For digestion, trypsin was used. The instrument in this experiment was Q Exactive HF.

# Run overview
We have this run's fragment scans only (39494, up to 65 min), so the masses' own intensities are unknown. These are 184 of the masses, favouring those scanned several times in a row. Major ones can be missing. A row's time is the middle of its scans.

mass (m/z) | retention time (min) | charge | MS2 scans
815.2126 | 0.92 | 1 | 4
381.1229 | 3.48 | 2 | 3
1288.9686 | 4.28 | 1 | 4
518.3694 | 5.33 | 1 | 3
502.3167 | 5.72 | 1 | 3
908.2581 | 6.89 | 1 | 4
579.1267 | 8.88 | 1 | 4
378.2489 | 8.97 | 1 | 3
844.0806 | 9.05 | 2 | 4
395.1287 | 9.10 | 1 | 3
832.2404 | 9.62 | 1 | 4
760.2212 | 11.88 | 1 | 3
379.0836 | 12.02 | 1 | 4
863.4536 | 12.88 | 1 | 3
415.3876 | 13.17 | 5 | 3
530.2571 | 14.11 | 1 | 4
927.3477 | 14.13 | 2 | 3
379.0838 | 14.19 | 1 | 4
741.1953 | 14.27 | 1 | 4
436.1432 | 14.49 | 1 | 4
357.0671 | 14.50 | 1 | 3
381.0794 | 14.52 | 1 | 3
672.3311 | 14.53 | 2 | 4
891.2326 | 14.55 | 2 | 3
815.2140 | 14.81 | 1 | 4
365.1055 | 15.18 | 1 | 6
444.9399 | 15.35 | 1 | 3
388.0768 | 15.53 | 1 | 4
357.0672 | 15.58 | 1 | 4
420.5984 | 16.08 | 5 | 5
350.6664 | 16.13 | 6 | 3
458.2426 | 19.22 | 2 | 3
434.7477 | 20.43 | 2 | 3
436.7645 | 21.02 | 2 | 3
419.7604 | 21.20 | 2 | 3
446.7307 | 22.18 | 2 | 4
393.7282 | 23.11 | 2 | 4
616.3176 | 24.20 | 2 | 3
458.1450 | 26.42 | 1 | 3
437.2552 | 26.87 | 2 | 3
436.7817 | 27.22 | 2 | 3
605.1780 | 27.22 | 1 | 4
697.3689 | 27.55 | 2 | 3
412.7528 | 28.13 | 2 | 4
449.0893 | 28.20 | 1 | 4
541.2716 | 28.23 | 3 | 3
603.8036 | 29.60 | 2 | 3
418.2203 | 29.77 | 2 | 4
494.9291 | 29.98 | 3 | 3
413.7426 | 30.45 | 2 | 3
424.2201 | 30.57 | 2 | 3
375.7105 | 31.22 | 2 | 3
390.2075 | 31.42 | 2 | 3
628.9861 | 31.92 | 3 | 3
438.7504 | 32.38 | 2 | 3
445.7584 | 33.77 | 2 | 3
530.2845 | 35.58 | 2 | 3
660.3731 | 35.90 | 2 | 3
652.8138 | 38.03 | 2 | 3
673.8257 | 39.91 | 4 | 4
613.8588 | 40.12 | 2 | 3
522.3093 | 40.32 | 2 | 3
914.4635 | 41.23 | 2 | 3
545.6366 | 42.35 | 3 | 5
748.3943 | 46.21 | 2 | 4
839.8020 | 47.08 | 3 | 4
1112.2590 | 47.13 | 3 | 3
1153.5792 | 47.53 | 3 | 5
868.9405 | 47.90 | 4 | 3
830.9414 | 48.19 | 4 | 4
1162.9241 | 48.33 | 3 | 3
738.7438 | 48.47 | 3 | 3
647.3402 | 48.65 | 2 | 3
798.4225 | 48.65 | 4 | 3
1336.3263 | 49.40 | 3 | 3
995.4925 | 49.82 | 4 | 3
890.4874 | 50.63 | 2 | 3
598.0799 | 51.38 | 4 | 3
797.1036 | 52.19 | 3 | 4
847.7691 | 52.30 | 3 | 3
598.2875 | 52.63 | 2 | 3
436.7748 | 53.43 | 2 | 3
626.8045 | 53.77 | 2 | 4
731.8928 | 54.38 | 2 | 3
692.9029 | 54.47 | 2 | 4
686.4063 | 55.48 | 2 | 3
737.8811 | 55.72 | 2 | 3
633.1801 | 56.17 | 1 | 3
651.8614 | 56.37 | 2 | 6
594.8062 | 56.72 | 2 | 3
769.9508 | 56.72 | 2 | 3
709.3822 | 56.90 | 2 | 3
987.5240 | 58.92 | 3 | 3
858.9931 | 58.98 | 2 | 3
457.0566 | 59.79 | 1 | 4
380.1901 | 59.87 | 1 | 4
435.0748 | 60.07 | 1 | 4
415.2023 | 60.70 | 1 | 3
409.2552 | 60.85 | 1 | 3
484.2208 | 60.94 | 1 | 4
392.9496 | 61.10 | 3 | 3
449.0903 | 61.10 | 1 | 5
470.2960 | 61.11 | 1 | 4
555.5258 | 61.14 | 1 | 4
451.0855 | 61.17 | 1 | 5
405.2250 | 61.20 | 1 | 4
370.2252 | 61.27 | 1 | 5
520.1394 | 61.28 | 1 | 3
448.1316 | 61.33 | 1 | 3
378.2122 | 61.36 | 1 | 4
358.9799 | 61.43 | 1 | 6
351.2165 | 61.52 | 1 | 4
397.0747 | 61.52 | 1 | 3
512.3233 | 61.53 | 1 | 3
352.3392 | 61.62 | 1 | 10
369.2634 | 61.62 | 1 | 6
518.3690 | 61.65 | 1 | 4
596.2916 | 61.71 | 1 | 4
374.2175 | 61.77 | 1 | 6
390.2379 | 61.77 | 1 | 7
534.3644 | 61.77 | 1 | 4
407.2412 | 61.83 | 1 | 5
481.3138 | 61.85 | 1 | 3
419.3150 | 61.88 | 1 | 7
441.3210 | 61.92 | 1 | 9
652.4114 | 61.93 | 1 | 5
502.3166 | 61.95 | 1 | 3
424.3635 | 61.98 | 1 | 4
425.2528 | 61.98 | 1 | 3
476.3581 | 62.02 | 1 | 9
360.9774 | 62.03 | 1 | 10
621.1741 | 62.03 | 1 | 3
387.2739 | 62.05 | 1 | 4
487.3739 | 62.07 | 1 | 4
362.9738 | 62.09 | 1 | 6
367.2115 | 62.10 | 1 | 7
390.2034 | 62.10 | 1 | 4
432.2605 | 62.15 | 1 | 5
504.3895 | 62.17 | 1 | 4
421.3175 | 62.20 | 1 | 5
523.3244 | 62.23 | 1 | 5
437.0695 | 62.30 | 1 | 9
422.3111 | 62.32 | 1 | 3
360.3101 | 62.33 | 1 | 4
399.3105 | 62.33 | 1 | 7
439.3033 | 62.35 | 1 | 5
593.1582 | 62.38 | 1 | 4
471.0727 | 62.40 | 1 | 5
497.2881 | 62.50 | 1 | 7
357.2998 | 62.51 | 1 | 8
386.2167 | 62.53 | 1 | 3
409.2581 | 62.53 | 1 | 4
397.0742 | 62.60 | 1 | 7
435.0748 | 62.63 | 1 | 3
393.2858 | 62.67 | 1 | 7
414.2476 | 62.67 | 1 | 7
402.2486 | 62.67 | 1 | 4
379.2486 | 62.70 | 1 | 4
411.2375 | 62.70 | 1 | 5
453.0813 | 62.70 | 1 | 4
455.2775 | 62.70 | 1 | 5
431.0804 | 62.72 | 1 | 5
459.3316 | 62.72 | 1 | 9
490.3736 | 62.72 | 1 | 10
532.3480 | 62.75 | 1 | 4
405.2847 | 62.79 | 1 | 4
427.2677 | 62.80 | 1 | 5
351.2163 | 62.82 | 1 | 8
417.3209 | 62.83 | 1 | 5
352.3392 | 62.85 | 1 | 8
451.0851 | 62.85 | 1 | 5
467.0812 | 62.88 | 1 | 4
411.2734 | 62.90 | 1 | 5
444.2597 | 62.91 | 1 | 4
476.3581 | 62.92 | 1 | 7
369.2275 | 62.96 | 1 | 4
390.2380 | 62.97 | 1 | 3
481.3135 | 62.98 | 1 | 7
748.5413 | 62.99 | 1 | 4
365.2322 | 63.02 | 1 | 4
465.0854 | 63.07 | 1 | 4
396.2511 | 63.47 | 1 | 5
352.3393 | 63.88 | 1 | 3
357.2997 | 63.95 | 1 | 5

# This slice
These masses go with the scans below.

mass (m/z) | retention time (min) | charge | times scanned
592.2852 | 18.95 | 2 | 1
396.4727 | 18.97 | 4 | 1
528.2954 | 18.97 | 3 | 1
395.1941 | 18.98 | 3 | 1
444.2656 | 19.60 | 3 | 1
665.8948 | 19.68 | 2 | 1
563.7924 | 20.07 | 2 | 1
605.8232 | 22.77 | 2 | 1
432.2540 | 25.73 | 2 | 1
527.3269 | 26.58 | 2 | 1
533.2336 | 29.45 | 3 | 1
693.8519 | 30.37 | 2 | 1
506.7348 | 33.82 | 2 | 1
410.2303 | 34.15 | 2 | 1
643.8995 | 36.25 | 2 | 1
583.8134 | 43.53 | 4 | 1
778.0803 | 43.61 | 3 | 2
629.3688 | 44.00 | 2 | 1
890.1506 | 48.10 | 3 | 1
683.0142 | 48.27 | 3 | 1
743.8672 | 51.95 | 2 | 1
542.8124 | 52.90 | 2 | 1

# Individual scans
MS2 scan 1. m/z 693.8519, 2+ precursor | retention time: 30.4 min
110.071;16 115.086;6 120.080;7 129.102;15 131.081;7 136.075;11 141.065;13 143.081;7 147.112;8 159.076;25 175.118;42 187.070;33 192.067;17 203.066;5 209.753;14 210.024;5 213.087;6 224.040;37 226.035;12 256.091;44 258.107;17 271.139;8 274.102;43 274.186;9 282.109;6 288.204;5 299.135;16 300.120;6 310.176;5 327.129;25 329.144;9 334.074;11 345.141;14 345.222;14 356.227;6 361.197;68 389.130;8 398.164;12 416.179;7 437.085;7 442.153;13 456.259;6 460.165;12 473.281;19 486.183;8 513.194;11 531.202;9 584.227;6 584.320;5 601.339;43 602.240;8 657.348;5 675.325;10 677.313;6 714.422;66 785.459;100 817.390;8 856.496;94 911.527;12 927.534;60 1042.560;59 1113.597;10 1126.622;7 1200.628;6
Annotated peaks:
115.086 internal-AA-CO
143.081 internal-AA
159.076 a2
175.118 y1
187.070 b2
203.066 internal-DS
256.091 b3-H2O
258.107 internal-ADA
274.102 b3
274.186 y2
327.129 b4-H2O
329.144 internal-ADAA
345.141 b4
345.222 y3
389.130 internal-DSAD
442.153 b5-H2O
456.259 y4-NH3
460.165 b5
473.281 y4
513.194 b6-H2O
531.202 b6
584.227 b7-H2O
601.339 y5
602.240 b7
714.422 y6
785.459 y7
856.496 y8
927.534 y9
1042.560 y10
1113.597 y11
1200.628 y12
Peptide: ADSADAAALQQAVR
Probability: 99%

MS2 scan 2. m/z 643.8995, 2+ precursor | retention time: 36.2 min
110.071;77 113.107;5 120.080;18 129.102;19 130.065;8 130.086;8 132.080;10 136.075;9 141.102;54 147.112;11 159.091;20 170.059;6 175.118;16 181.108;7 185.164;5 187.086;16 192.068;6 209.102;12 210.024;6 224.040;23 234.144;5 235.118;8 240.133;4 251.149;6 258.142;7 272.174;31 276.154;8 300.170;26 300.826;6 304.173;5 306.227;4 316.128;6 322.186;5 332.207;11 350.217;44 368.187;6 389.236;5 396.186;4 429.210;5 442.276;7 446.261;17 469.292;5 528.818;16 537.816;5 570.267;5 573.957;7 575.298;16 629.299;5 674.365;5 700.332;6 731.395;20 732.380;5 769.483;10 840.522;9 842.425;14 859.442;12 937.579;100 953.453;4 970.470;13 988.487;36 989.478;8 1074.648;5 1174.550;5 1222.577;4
Annotated peaks:
110.071 imm H
175.118 y1
185.164 a2
332.207 b3-H2O
350.217 b3
442.276 y4
469.292 y9²⁺
528.818 y10-H2O²⁺
537.816 y10²⁺
769.483 y7
840.522 y8
937.579 y9
1074.648 y10
Peptide: VLHPATLLPAVR
Probability: 99%
Probably co-isolated: LWEQGVEGIEK, 2+, precursor 644.33. Ions: y1 147.112, y2 276.154, b2 300.170, y3 389.236, b3 429.210, y4 446.261, y5 575.298, y6 674.365, y8 859.442, y9 988.487

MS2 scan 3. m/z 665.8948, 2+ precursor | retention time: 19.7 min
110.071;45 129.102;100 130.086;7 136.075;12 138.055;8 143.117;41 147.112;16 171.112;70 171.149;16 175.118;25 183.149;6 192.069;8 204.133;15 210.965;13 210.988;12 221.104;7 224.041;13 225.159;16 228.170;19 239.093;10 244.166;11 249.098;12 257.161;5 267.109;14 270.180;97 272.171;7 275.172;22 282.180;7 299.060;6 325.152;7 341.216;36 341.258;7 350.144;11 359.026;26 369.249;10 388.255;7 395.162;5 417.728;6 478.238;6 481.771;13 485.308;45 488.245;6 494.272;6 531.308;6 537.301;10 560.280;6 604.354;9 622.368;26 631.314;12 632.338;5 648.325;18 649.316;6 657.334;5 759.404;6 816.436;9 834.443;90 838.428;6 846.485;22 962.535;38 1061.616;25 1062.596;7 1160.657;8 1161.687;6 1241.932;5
Annotated peaks:
110.071 imm H
129.102 y1-H2O
130.086 y1-NH3
143.117 a2
147.112 y1
171.112 b2
204.133 y2
228.170 internal-VK
257.161 y3-H2O
270.180 b3
275.172 y3
282.180 internal-PLA
350.144 internal-PDH
369.249 b4
388.255 y4
417.728 y8²⁺
478.238 internal-KPDH
481.771 y9²⁺
485.308 y5
531.308 y10²⁺
560.280 internal-PDHPL
622.368 y6
816.436 y8-H2O
834.443 y8
846.485 b8
962.535 y9
1061.616 y10
Peptide: AVVVKPDHPLAGK
Probability: 99%

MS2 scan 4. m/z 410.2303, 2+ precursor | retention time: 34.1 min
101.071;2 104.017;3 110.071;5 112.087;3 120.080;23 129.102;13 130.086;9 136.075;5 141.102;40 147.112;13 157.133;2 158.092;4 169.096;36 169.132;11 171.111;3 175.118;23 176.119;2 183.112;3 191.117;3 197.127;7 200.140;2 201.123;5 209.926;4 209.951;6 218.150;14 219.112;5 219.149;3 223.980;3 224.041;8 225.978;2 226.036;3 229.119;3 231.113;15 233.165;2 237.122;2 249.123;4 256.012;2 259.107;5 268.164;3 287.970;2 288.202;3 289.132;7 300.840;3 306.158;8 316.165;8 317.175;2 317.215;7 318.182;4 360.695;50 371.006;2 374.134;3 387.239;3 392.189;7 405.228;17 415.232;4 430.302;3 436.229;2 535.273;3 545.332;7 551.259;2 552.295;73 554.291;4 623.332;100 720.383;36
Annotated peaks:
112.087 imm R-NH3
120.080 imm F
141.102 internal-PA-CO
158.092 y1-NH3
169.096 internal-PA
169.132 a2
175.118 y1
176.119 y1 isotope
191.117 internal-AF-CO
197.127 b2
219.112 internal-AF
268.164 b3
289.132 y2-NH3
306.158 y2
316.165 internal-PAF
318.182 internal-AFV
360.695 y6²⁺
387.239 a4
405.228 y3
415.232 b4
535.273 y4-NH3
552.295 y4
623.332 y5
720.383 y6
Peptide: VPAFVMR
Probability: 99%

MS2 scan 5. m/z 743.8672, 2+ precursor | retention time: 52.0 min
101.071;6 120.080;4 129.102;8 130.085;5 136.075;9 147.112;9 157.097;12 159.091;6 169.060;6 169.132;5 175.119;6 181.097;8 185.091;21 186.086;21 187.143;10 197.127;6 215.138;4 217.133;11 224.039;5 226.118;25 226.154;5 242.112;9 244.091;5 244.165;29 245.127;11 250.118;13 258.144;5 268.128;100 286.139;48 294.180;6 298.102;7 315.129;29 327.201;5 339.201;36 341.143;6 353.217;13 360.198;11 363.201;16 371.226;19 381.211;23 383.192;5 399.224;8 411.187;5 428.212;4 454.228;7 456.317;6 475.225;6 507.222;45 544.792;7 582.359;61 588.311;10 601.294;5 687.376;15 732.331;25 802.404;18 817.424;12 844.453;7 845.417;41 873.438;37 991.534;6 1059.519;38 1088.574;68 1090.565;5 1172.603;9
Annotated peaks:
159.091 imm W
169.060 b2-NH3
175.119 y1
186.086 b2
286.139 internal-ADV
298.102 b3-NH3
315.129 b3
360.198 y3
399.224 internal-ADVL
411.187 b4-NH3
428.212 b4
475.225 y4
588.311 y5
687.376 y6
802.404 y7
873.438 y8
1059.519 y9
1172.603 y10
Peptide: ANELWADVLDNAR
Probability: 99%

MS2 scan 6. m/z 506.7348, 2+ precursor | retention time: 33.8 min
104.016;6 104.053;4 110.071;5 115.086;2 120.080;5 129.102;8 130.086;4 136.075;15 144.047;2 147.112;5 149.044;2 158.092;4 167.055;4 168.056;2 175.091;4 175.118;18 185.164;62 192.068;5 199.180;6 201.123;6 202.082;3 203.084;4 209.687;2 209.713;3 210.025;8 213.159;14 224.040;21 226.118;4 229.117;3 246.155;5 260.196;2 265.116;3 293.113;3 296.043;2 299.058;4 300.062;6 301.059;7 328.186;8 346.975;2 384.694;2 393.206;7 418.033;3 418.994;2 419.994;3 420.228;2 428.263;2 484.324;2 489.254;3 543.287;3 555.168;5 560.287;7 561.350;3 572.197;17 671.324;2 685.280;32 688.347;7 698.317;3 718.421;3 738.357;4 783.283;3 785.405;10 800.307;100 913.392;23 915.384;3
Annotated peaks:
136.075 imm Y
185.164 a2
201.123 internal-LD-CO
213.159 b2
229.117 internal-LD
265.116 internal-TY
328.186 b3
685.280 y5
800.307 y6
913.392 y7
Peptide: VLDTYTWD
Probability: 65%
Also possible: another sequence or form [35%]

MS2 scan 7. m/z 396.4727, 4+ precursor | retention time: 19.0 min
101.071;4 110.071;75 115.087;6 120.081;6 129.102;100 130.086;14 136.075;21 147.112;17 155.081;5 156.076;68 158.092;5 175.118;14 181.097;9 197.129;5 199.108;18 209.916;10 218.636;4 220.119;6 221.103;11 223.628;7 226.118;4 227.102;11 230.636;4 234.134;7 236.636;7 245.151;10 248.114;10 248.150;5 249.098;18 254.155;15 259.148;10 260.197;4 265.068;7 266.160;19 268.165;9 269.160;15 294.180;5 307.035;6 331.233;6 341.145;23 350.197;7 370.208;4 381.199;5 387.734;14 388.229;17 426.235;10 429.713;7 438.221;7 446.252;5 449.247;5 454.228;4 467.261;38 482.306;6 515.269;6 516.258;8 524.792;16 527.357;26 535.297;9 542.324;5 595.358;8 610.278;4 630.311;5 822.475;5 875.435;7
Annotated peaks:
110.071 imm H
156.076 y1
223.628 b4-H2O²⁺
234.134 y4²⁺
248.150 b2-H2O
259.148 b5-H2O²⁺
266.160 b2
269.160 y2
341.145 internal-PEN
350.197 y9³⁺
370.208 y3
381.199 b7²⁺
429.713 b8-NH3²⁺
438.221 b8²⁺
446.252 b4-H2O
449.247 y4-H2O
454.228 internal-PENI
467.261 y4
524.792 y9²⁺
535.297 b5
595.358 y5
610.278 internal-PTAPEN
822.475 y7
875.435 b8
Peptide: HKPTAPENIKPTLH
Probability: 98%

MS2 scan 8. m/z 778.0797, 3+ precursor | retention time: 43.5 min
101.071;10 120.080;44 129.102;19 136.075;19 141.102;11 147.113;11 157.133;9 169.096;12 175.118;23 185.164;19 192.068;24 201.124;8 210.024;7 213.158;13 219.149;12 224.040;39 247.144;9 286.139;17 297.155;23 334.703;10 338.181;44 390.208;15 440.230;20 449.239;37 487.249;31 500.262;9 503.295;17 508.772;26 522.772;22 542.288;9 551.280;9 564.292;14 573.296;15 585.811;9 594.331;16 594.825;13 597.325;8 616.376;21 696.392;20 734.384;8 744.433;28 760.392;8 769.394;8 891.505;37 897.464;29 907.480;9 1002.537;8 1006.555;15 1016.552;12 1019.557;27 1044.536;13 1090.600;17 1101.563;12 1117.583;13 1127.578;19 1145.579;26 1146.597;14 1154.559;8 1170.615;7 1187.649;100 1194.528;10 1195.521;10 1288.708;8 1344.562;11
Annotated peaks:
101.071 imm Q
120.080 b2-NH3²⁺
141.102 internal-PA-CO
169.096 internal-PA
175.118 y1
297.155 internal-PAQ
390.208 y3
440.230 b8-H2O²⁺
449.239 b8²⁺
503.295 y4
522.772 b9²⁺
564.292 b10-H2O²⁺
573.296 b10²⁺
585.811 y10-NH3²⁺
594.331 y10²⁺
597.325 b5
616.376 y5
696.392 b6
744.433 y6
891.505 y7
897.464 b8
1002.537 y8-NH3
1019.557 y8
1044.536 b9
1090.600 y9
1117.583 a10
1127.578 b10-H2O
1145.579 b10
1170.615 y10-NH3
1187.649 y10
1288.708 y11
Peptide: VRHFGVSNFTPAQFQLLQSR
Probability: 99%

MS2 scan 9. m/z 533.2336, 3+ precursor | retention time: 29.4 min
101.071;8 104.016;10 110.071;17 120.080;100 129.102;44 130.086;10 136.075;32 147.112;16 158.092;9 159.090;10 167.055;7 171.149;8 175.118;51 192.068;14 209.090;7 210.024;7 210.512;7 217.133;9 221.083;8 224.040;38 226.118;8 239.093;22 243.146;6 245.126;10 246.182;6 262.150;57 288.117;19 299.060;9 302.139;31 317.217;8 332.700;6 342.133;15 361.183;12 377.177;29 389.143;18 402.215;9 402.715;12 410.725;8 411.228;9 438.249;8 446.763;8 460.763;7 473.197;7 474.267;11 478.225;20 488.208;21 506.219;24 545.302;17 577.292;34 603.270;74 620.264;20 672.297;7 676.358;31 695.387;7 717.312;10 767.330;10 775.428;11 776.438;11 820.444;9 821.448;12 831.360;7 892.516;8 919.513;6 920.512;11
Annotated peaks:
120.080 imm F
158.092 y1-NH3
175.118 y1
226.118 b2-NH3
243.146 b2
302.139 y5²⁺
377.177 y3
473.197 b4
488.208 y4-H2O
506.219 y4
603.270 y5
620.264 b5
717.312 y6
767.330 b6
831.360 y7
Peptide: NKDDFFNNPESDR
Probability: 98%

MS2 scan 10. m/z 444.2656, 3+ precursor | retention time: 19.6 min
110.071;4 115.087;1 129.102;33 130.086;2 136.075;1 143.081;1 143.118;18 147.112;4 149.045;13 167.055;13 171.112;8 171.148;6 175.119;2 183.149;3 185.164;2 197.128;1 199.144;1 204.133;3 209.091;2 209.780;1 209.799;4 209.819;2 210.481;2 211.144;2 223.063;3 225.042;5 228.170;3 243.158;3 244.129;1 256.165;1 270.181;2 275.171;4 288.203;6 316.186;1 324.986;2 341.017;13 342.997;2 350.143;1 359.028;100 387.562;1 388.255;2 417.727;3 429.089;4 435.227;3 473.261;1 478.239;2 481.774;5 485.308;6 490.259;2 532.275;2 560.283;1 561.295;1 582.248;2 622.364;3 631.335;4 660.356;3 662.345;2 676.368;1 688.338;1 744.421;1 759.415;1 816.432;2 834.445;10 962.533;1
Same neutral mass as scan 3, at another charge and at about the same time. Recurring here: scan 3's y3, y4, y5, y6, y8, y8²⁺, y9 and y9²⁺.
Annotated peaks:
110.071 imm H
129.102 y1-H2O
130.086 y1-NH3
143.118 a2
147.112 y1
171.112 b2
204.133 y2
243.158 y5²⁺
270.181 b3
275.171 y3
350.143 internal-PDH
387.562 y11³⁺
388.255 y4
417.727 y8²⁺
473.261 y9-NH3²⁺
478.239 internal-KPDH
481.774 y9²⁺
485.308 y5
560.283 internal-PDHPL
622.364 y6
816.432 y8-H2O
834.445 y8
962.533 y9
Peptide: AVVVKPDHPLAGK
Probability: 99%

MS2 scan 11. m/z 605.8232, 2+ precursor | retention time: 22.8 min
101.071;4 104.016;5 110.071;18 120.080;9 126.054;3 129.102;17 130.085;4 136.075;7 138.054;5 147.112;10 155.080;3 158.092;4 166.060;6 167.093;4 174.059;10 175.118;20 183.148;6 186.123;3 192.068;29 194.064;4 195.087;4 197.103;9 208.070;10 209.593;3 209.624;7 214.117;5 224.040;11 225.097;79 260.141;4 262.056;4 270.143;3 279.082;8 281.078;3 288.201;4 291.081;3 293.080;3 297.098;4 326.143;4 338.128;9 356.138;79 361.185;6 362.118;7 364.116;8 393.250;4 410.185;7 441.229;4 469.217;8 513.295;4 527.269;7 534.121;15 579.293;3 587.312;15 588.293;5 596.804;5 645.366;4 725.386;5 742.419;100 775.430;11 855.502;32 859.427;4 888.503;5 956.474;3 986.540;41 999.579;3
Annotated peaks:
101.071 imm Q
110.071 imm H
158.092 y1-NH3
175.118 y1
197.103 a2
225.097 b2
270.143 internal-PAT
338.128 b3-H2O
356.138 b3
441.229 a4
469.217 b4
645.366 y6
725.386 y7-NH3
742.419 y7
855.502 y8
986.540 y9
Peptide: SHMLPATVAQR
Probability: 85%
Also possible: another sequence or form [15%]

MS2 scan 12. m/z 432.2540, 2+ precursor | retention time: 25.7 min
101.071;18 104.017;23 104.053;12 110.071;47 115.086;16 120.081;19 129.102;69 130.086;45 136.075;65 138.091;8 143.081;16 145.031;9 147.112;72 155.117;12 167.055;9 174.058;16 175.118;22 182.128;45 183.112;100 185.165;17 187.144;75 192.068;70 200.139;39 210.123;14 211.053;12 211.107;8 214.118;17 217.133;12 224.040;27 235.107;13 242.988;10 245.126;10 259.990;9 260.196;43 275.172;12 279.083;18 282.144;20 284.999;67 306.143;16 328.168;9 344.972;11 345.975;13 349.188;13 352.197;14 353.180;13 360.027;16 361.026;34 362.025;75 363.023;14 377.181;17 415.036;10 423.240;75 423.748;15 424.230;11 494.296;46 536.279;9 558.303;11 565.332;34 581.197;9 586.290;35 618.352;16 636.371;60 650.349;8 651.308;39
Annotated peaks:
101.071 a1
129.102 y1-H2O
130.086 y1-NH3
136.075 imm Y
147.112 y1
200.139 a2
210.123 b2-H2O
211.107 b2-NH3
214.118 internal-AAA
260.196 y2
282.144 b3-NH3
306.143 internal-AAY
352.197 b4-H2O
353.180 b4-NH3
377.181 internal-AAAY
494.296 y4
565.332 y5
636.371 y6
Peptide: QVAAAYLK
Probability: 95%

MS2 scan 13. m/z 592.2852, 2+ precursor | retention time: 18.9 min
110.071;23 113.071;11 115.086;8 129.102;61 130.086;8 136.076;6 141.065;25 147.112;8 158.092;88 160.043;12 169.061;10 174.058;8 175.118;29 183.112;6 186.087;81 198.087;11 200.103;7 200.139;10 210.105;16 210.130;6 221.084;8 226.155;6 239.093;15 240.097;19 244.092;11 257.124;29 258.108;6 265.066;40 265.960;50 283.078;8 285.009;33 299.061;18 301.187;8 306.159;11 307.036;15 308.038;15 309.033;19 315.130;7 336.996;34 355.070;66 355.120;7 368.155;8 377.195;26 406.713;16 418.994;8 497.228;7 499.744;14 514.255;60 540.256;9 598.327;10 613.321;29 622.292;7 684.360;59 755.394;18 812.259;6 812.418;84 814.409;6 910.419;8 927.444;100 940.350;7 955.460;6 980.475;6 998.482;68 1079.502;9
Annotated peaks:
110.071 imm H
158.092 a2
169.061 b2-NH3
175.118 y1
186.087 b2
200.103 internal-GAA
240.097 b3-NH3
244.092 internal-ADG
257.124 b3
258.108 internal-AAD
306.159 y2
315.130 internal-AADG
355.120 b4-NH3
377.195 y3
406.713 y8²⁺
497.228 y4-NH3
499.744 y10²⁺
514.255 y4
613.321 y5
684.360 y6
755.394 y7
812.418 y8
910.419 y9-NH3
927.444 y9
980.475 y10-H2O
998.482 y10
Peptide: NAADGAAVHAMR
Probability: 99%

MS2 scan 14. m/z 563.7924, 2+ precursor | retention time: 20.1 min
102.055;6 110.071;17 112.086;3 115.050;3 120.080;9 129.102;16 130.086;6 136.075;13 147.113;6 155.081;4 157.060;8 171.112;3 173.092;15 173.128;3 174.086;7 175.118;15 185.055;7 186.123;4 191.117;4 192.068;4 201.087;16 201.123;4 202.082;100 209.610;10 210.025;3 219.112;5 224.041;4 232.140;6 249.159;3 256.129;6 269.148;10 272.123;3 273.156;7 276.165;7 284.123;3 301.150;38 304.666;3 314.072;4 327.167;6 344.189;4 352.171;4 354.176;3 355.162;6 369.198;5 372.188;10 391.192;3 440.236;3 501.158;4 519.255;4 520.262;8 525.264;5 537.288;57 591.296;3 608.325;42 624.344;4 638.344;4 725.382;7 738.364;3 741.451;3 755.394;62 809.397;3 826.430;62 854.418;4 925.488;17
Annotated peaks:
110.071 imm H
112.086 imm R-NH3
120.080 imm F
171.112 internal-VA
174.086 a2
175.118 y1
185.055 b2-NH3
191.117 internal-AF-CO
202.082 b2
219.112 internal-AF
232.140 y2
269.148 y5²⁺
273.156 a3
284.123 b3-NH3
301.150 b3
304.666 y6²⁺
344.189 a4
352.171 y3-NH3
354.176 b4-H2O
355.162 b4-NH3
369.198 y3
372.188 b4
440.236 y4
519.255 b5
520.262 y5-NH3
537.288 y5
591.296 y6-NH3
608.325 y6
738.364 y7-NH3
755.394 y7
809.397 y8-NH3
826.430 y8
Peptide: SNVAFAPAHGR
Probability: 99%

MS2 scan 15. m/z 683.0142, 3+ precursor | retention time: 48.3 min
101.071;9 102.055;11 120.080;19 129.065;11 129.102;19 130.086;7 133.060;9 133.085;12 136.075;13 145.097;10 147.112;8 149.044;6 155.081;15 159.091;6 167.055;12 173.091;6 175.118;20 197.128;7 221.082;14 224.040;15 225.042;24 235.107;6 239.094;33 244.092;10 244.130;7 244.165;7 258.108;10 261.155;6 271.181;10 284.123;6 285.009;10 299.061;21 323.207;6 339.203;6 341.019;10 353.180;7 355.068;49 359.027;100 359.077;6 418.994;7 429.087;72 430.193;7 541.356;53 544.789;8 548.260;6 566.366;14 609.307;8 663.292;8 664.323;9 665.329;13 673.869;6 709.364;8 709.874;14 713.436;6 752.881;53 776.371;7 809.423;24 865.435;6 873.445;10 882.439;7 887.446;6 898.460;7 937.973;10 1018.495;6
Annotated peaks:
101.071 imm Q
102.055 imm E
145.097 a2
155.081 b2-H2O
173.091 b2
175.118 y1
271.181 y4²⁺
284.123 b3-H2O
430.193 b4
541.356 y4
544.789 y9²⁺
609.307 y10²⁺
709.364 y12²⁺
752.881 y13²⁺
809.423 y14²⁺
873.445 y15²⁺
937.973 y16²⁺
Peptide: ATEQISSLEMMAVDPLRR
Probability: 99%

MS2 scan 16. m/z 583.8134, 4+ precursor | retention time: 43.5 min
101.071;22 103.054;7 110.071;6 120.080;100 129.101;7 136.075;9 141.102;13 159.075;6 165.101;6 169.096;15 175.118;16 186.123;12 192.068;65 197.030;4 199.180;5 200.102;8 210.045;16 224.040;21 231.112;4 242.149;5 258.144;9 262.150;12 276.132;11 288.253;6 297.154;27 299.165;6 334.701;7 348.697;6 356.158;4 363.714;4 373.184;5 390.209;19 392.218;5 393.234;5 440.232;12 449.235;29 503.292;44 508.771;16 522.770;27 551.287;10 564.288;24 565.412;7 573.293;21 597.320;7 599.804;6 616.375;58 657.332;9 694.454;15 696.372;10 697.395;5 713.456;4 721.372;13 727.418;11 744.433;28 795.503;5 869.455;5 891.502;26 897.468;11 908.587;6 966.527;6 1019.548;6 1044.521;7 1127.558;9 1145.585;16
The same neutral mass as scan 8, in a different charge state and at about the same time. Shared peaks include scan 8's b10²⁺, y1, y3, y4, y5, y6, y7 and y8.
Annotated peaks:
101.071 imm Q
110.071 imm H
120.080 b2-NH3²⁺
141.102 internal-PA-CO
169.096 internal-PA
175.118 y1
200.102 internal-AQ
242.149 internal-QL
262.150 y2
276.132 internal-QF
297.154 internal-PAQ
299.165 b5²⁺
348.697 b6²⁺
363.714 y6-H2O²⁺
373.184 y3-NH3
390.209 y3
392.218 b7²⁺
393.234 b3
440.232 b8-H2O²⁺
449.235 b8²⁺
503.292 y4
522.770 b9²⁺
564.288 b10-H2O²⁺
573.293 b10²⁺
597.320 b5
616.375 y5
657.332 b12²⁺
721.372 b13²⁺
727.418 y6-NH3
744.433 y6
891.502 y7
897.468 b8
1019.548 y8
1044.521 b9
1127.558 b10-H2O
1145.585 b10
Peptide: VRHFGVSNFTPAQFQLLQSR
Probability: 99%

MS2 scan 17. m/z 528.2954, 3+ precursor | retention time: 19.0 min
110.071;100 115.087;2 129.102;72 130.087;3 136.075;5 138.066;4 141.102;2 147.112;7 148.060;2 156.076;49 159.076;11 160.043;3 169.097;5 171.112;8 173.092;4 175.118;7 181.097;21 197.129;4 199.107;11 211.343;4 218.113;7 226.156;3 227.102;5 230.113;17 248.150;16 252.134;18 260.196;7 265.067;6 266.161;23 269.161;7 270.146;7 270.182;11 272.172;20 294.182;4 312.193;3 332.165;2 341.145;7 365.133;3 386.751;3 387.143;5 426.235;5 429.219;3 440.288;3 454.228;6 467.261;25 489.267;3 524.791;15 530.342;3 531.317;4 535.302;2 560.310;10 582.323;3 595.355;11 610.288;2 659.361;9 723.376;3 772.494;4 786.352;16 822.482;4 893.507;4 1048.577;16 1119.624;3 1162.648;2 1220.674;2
Same neutral mass as scan 7, at another charge and at about the same time. Shared peaks include scan 7's b2, b5, y1, y2, y4, y5, y7 and y9²⁺.
Annotated peaks:
110.071 imm H
138.066 y1-H2O
141.102 internal-AP-CO
156.076 y1
169.097 internal-AP
171.112 internal-PT-CO
173.092 internal-TA
181.097 internal-PT-H2O
199.107 internal-PT
226.156 internal-KP
227.102 internal-PE
248.150 b2-H2O
252.134 internal-PTA-H2O
266.161 b2
269.161 y2
270.146 internal-PTA
294.182 internal-PTL-H2O
312.193 internal-PTL
341.145 internal-PEN
429.219 b8-H2O²⁺
440.288 internal-IKPT
454.228 internal-PENI
467.261 y4
524.791 y9²⁺
535.302 b5
560.310 y10²⁺
582.323 internal-PENIK
595.355 y5
659.361 y12²⁺
822.482 y7
1048.577 y9
1119.624 y10
Peptide: HKPTAPENIKPTLH
Probability: 98%

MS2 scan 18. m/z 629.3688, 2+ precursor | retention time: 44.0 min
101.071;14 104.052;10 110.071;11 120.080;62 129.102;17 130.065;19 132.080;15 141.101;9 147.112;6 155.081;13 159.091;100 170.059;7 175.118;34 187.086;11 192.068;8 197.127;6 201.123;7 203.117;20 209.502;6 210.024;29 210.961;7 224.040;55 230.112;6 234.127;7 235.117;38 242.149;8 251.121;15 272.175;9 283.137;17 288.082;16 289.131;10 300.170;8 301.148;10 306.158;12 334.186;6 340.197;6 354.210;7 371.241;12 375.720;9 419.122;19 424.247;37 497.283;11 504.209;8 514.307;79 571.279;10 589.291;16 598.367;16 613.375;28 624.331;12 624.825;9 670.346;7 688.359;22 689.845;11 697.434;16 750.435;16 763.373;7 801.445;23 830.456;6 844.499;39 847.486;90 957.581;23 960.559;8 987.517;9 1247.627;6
Annotated peaks:
101.071 imm Q
120.080 imm F
155.081 b2-H2O
175.118 y1
283.137 b3-H2O
301.148 b3
354.210 y3-NH3
371.241 y3
598.367 y5
697.434 y6
844.499 y7
957.581 y8
Peptide: ATQIFVNLPVR
Probability: 99%

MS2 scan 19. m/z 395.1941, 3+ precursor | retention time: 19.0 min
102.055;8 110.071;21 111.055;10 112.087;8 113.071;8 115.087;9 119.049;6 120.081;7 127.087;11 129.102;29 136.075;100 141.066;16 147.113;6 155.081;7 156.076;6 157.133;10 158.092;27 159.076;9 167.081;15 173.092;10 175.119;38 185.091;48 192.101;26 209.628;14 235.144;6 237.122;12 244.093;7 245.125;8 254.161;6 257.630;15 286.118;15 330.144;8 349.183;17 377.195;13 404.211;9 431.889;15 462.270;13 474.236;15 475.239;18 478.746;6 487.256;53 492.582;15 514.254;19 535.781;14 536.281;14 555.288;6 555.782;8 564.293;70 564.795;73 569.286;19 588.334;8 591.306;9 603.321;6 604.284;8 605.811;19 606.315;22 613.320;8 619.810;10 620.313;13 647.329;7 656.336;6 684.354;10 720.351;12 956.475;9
Same neutral mass as scan 13, in a different charge state and at about the same time. The peaks in common include that scan's y1, y3, y4, y5 and y6.
Annotated peaks:
110.071 imm H
112.087 imm R-NH3
158.092 a2
175.119 y1
257.630 y4²⁺
377.195 y3
514.254 y4
613.320 y5
684.354 y6
Peptide: NAADGAAVHAMR
Probability: 90%

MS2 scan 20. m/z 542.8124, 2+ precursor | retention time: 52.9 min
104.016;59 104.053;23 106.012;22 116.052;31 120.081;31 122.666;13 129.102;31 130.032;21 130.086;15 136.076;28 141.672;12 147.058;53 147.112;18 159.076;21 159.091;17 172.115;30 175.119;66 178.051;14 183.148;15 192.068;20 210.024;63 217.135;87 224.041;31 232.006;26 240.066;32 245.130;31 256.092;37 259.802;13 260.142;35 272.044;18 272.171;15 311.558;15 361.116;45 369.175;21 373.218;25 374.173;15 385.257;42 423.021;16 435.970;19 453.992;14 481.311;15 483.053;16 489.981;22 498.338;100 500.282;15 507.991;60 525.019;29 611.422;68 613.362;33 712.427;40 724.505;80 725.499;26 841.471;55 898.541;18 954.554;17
Annotated peaks:
159.076 a2
175.119 y1
361.116 b3
481.311 y4-NH3
498.338 y4
611.422 y5
724.505 y6
Peptide: DAC[+71.0371]LLPLLR
Probability: 90%

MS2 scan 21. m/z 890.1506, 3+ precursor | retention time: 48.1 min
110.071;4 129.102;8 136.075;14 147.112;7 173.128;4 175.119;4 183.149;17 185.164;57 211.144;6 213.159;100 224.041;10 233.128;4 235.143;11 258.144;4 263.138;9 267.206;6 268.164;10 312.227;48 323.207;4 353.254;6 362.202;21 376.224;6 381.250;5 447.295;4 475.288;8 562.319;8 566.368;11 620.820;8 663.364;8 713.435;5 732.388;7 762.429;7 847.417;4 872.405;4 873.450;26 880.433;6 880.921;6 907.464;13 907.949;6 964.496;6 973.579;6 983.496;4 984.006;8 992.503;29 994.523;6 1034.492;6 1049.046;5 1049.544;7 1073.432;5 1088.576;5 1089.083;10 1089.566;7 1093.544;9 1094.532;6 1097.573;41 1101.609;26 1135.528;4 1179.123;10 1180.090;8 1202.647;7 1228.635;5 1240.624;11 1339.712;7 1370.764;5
Annotated peaks:
110.071 imm H
129.102 y1-H2O
136.075 imm Y
147.112 y1
183.149 internal-PI-CO
185.164 a2
211.144 internal-PI
213.159 b2
235.143 internal-VY-CO
258.144 y2-NH3
263.138 internal-VY
268.164 internal-PIG
312.227 b3
362.202 y3
376.224 internal-IVY
381.250 internal-PIGI
447.295 a4
475.288 b4
562.319 y5
663.364 y6
762.429 y7
873.450 y8-H2O
907.464 y17²⁺
983.496 y19-H2O²⁺
984.006 y19-NH3²⁺
992.503 y19²⁺
994.523 b19-H2O²⁺
1049.046 y20²⁺
1049.544 y20²⁺ isotope
1088.576 b21-H2O²⁺
1089.083 b21-H2O²⁺ isotope
1097.573 b21²⁺
1101.609 y10
1179.123 y22²⁺
1202.647 y11
1228.635 y23²⁺
1339.712 y12
Peptide: VIVYPIGIGQTGMHTPLEVTSISQK
Probability: 99%

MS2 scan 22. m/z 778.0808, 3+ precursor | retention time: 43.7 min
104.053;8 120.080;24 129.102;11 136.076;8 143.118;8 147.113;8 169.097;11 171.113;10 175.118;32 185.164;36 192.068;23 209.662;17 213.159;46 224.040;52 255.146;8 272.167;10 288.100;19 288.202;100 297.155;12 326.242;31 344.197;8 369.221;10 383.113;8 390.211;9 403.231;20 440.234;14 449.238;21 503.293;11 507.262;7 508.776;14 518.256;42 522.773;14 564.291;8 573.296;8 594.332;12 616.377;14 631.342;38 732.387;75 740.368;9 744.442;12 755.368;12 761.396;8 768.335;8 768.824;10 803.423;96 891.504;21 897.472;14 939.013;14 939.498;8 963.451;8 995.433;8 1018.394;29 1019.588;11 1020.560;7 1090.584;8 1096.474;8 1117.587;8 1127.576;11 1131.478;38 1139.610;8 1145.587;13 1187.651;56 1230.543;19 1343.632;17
Same precursor as scan 8 and at about the same time. The peaks in common include scan 8's y3, y4, y5, y6, y7, y9, y10 and y10²⁺.
Annotated peaks:
120.080 b2-NH3²⁺
175.118 y1
297.155 internal-PAQ
390.211 y3
440.234 b8-H2O²⁺
449.238 b8²⁺
503.293 y4
522.773 b9²⁺
564.291 b10-H2O²⁺
573.296 b10²⁺
594.332 y10²⁺
616.377 y5
744.442 y6
891.504 y7
897.472 b8
1090.584 y9
1117.587 a10
1127.576 b10-H2O
1145.587 b10
1187.651 y10
Peptide: VRHFGVSNFTPAQFQLLQSR
Probability: 99%

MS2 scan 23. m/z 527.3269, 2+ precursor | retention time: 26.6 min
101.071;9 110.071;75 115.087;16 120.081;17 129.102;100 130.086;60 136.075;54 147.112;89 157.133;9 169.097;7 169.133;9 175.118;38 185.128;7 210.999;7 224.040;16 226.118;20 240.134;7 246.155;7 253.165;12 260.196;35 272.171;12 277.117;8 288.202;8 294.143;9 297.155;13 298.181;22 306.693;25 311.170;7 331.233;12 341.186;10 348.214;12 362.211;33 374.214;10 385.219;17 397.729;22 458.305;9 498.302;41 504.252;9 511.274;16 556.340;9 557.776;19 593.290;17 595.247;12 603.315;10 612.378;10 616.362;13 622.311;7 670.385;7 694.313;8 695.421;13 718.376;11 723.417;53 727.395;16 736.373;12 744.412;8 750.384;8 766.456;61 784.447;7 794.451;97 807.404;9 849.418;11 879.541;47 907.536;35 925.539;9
Annotated peaks:
101.071 imm Q
129.102 y1-H2O
130.086 y1-NH3
147.112 y1
157.133 internal-AL-CO
185.128 internal-AL
226.118 internal-PQ
253.165 b2-NH3
260.196 y2
297.155 internal-PQA
298.181 b5²⁺
331.233 y3
362.211 b6²⁺
385.219 b3
397.729 b7²⁺
498.302 b4
556.340 y5
695.421 a6
723.417 b6
766.456 a7
794.451 b7
879.541 a8
907.536 b8
Peptide: LRDLPQALK
Probability: 99%

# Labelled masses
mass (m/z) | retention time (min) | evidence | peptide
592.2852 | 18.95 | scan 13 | NAADGAAVHAMR
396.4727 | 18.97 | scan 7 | HKPTAPENIKPTLH
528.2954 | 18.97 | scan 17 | HKPTAPENIKPTLH
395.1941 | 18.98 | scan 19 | NAADGAAVHAMR
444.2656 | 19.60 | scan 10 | AVVVKPDHPLAGK
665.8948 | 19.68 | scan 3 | AVVVKPDHPLAGK
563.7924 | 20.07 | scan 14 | SNVAFAPAHGR
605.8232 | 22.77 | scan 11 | SHMLPATVAQR
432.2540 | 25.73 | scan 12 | QVAAAYLK
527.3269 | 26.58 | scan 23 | LRDLPQALK
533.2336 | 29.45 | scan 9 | NKDDFFNNPESDR
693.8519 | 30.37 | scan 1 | ADSADAAALQQAVR
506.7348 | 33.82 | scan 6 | VLDTYTWD (uncertain)
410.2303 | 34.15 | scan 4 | VPAFVMR
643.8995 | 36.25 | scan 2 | VLHPATLLPAVR
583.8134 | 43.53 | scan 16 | VRHFGVSNFTPAQFQLLQSR
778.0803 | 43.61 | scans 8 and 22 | VRHFGVSNFTPAQFQLLQSR
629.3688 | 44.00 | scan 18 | ATQIFVNLPVR
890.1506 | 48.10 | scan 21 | VIVYPIGIGQTGMHTPLEVTSISQK
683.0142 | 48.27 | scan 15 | ATEQISSLEMMAVDPLRR
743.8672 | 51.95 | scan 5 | ANELWADVLDNAR
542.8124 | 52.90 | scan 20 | DAC[+71.0371]LLPLLR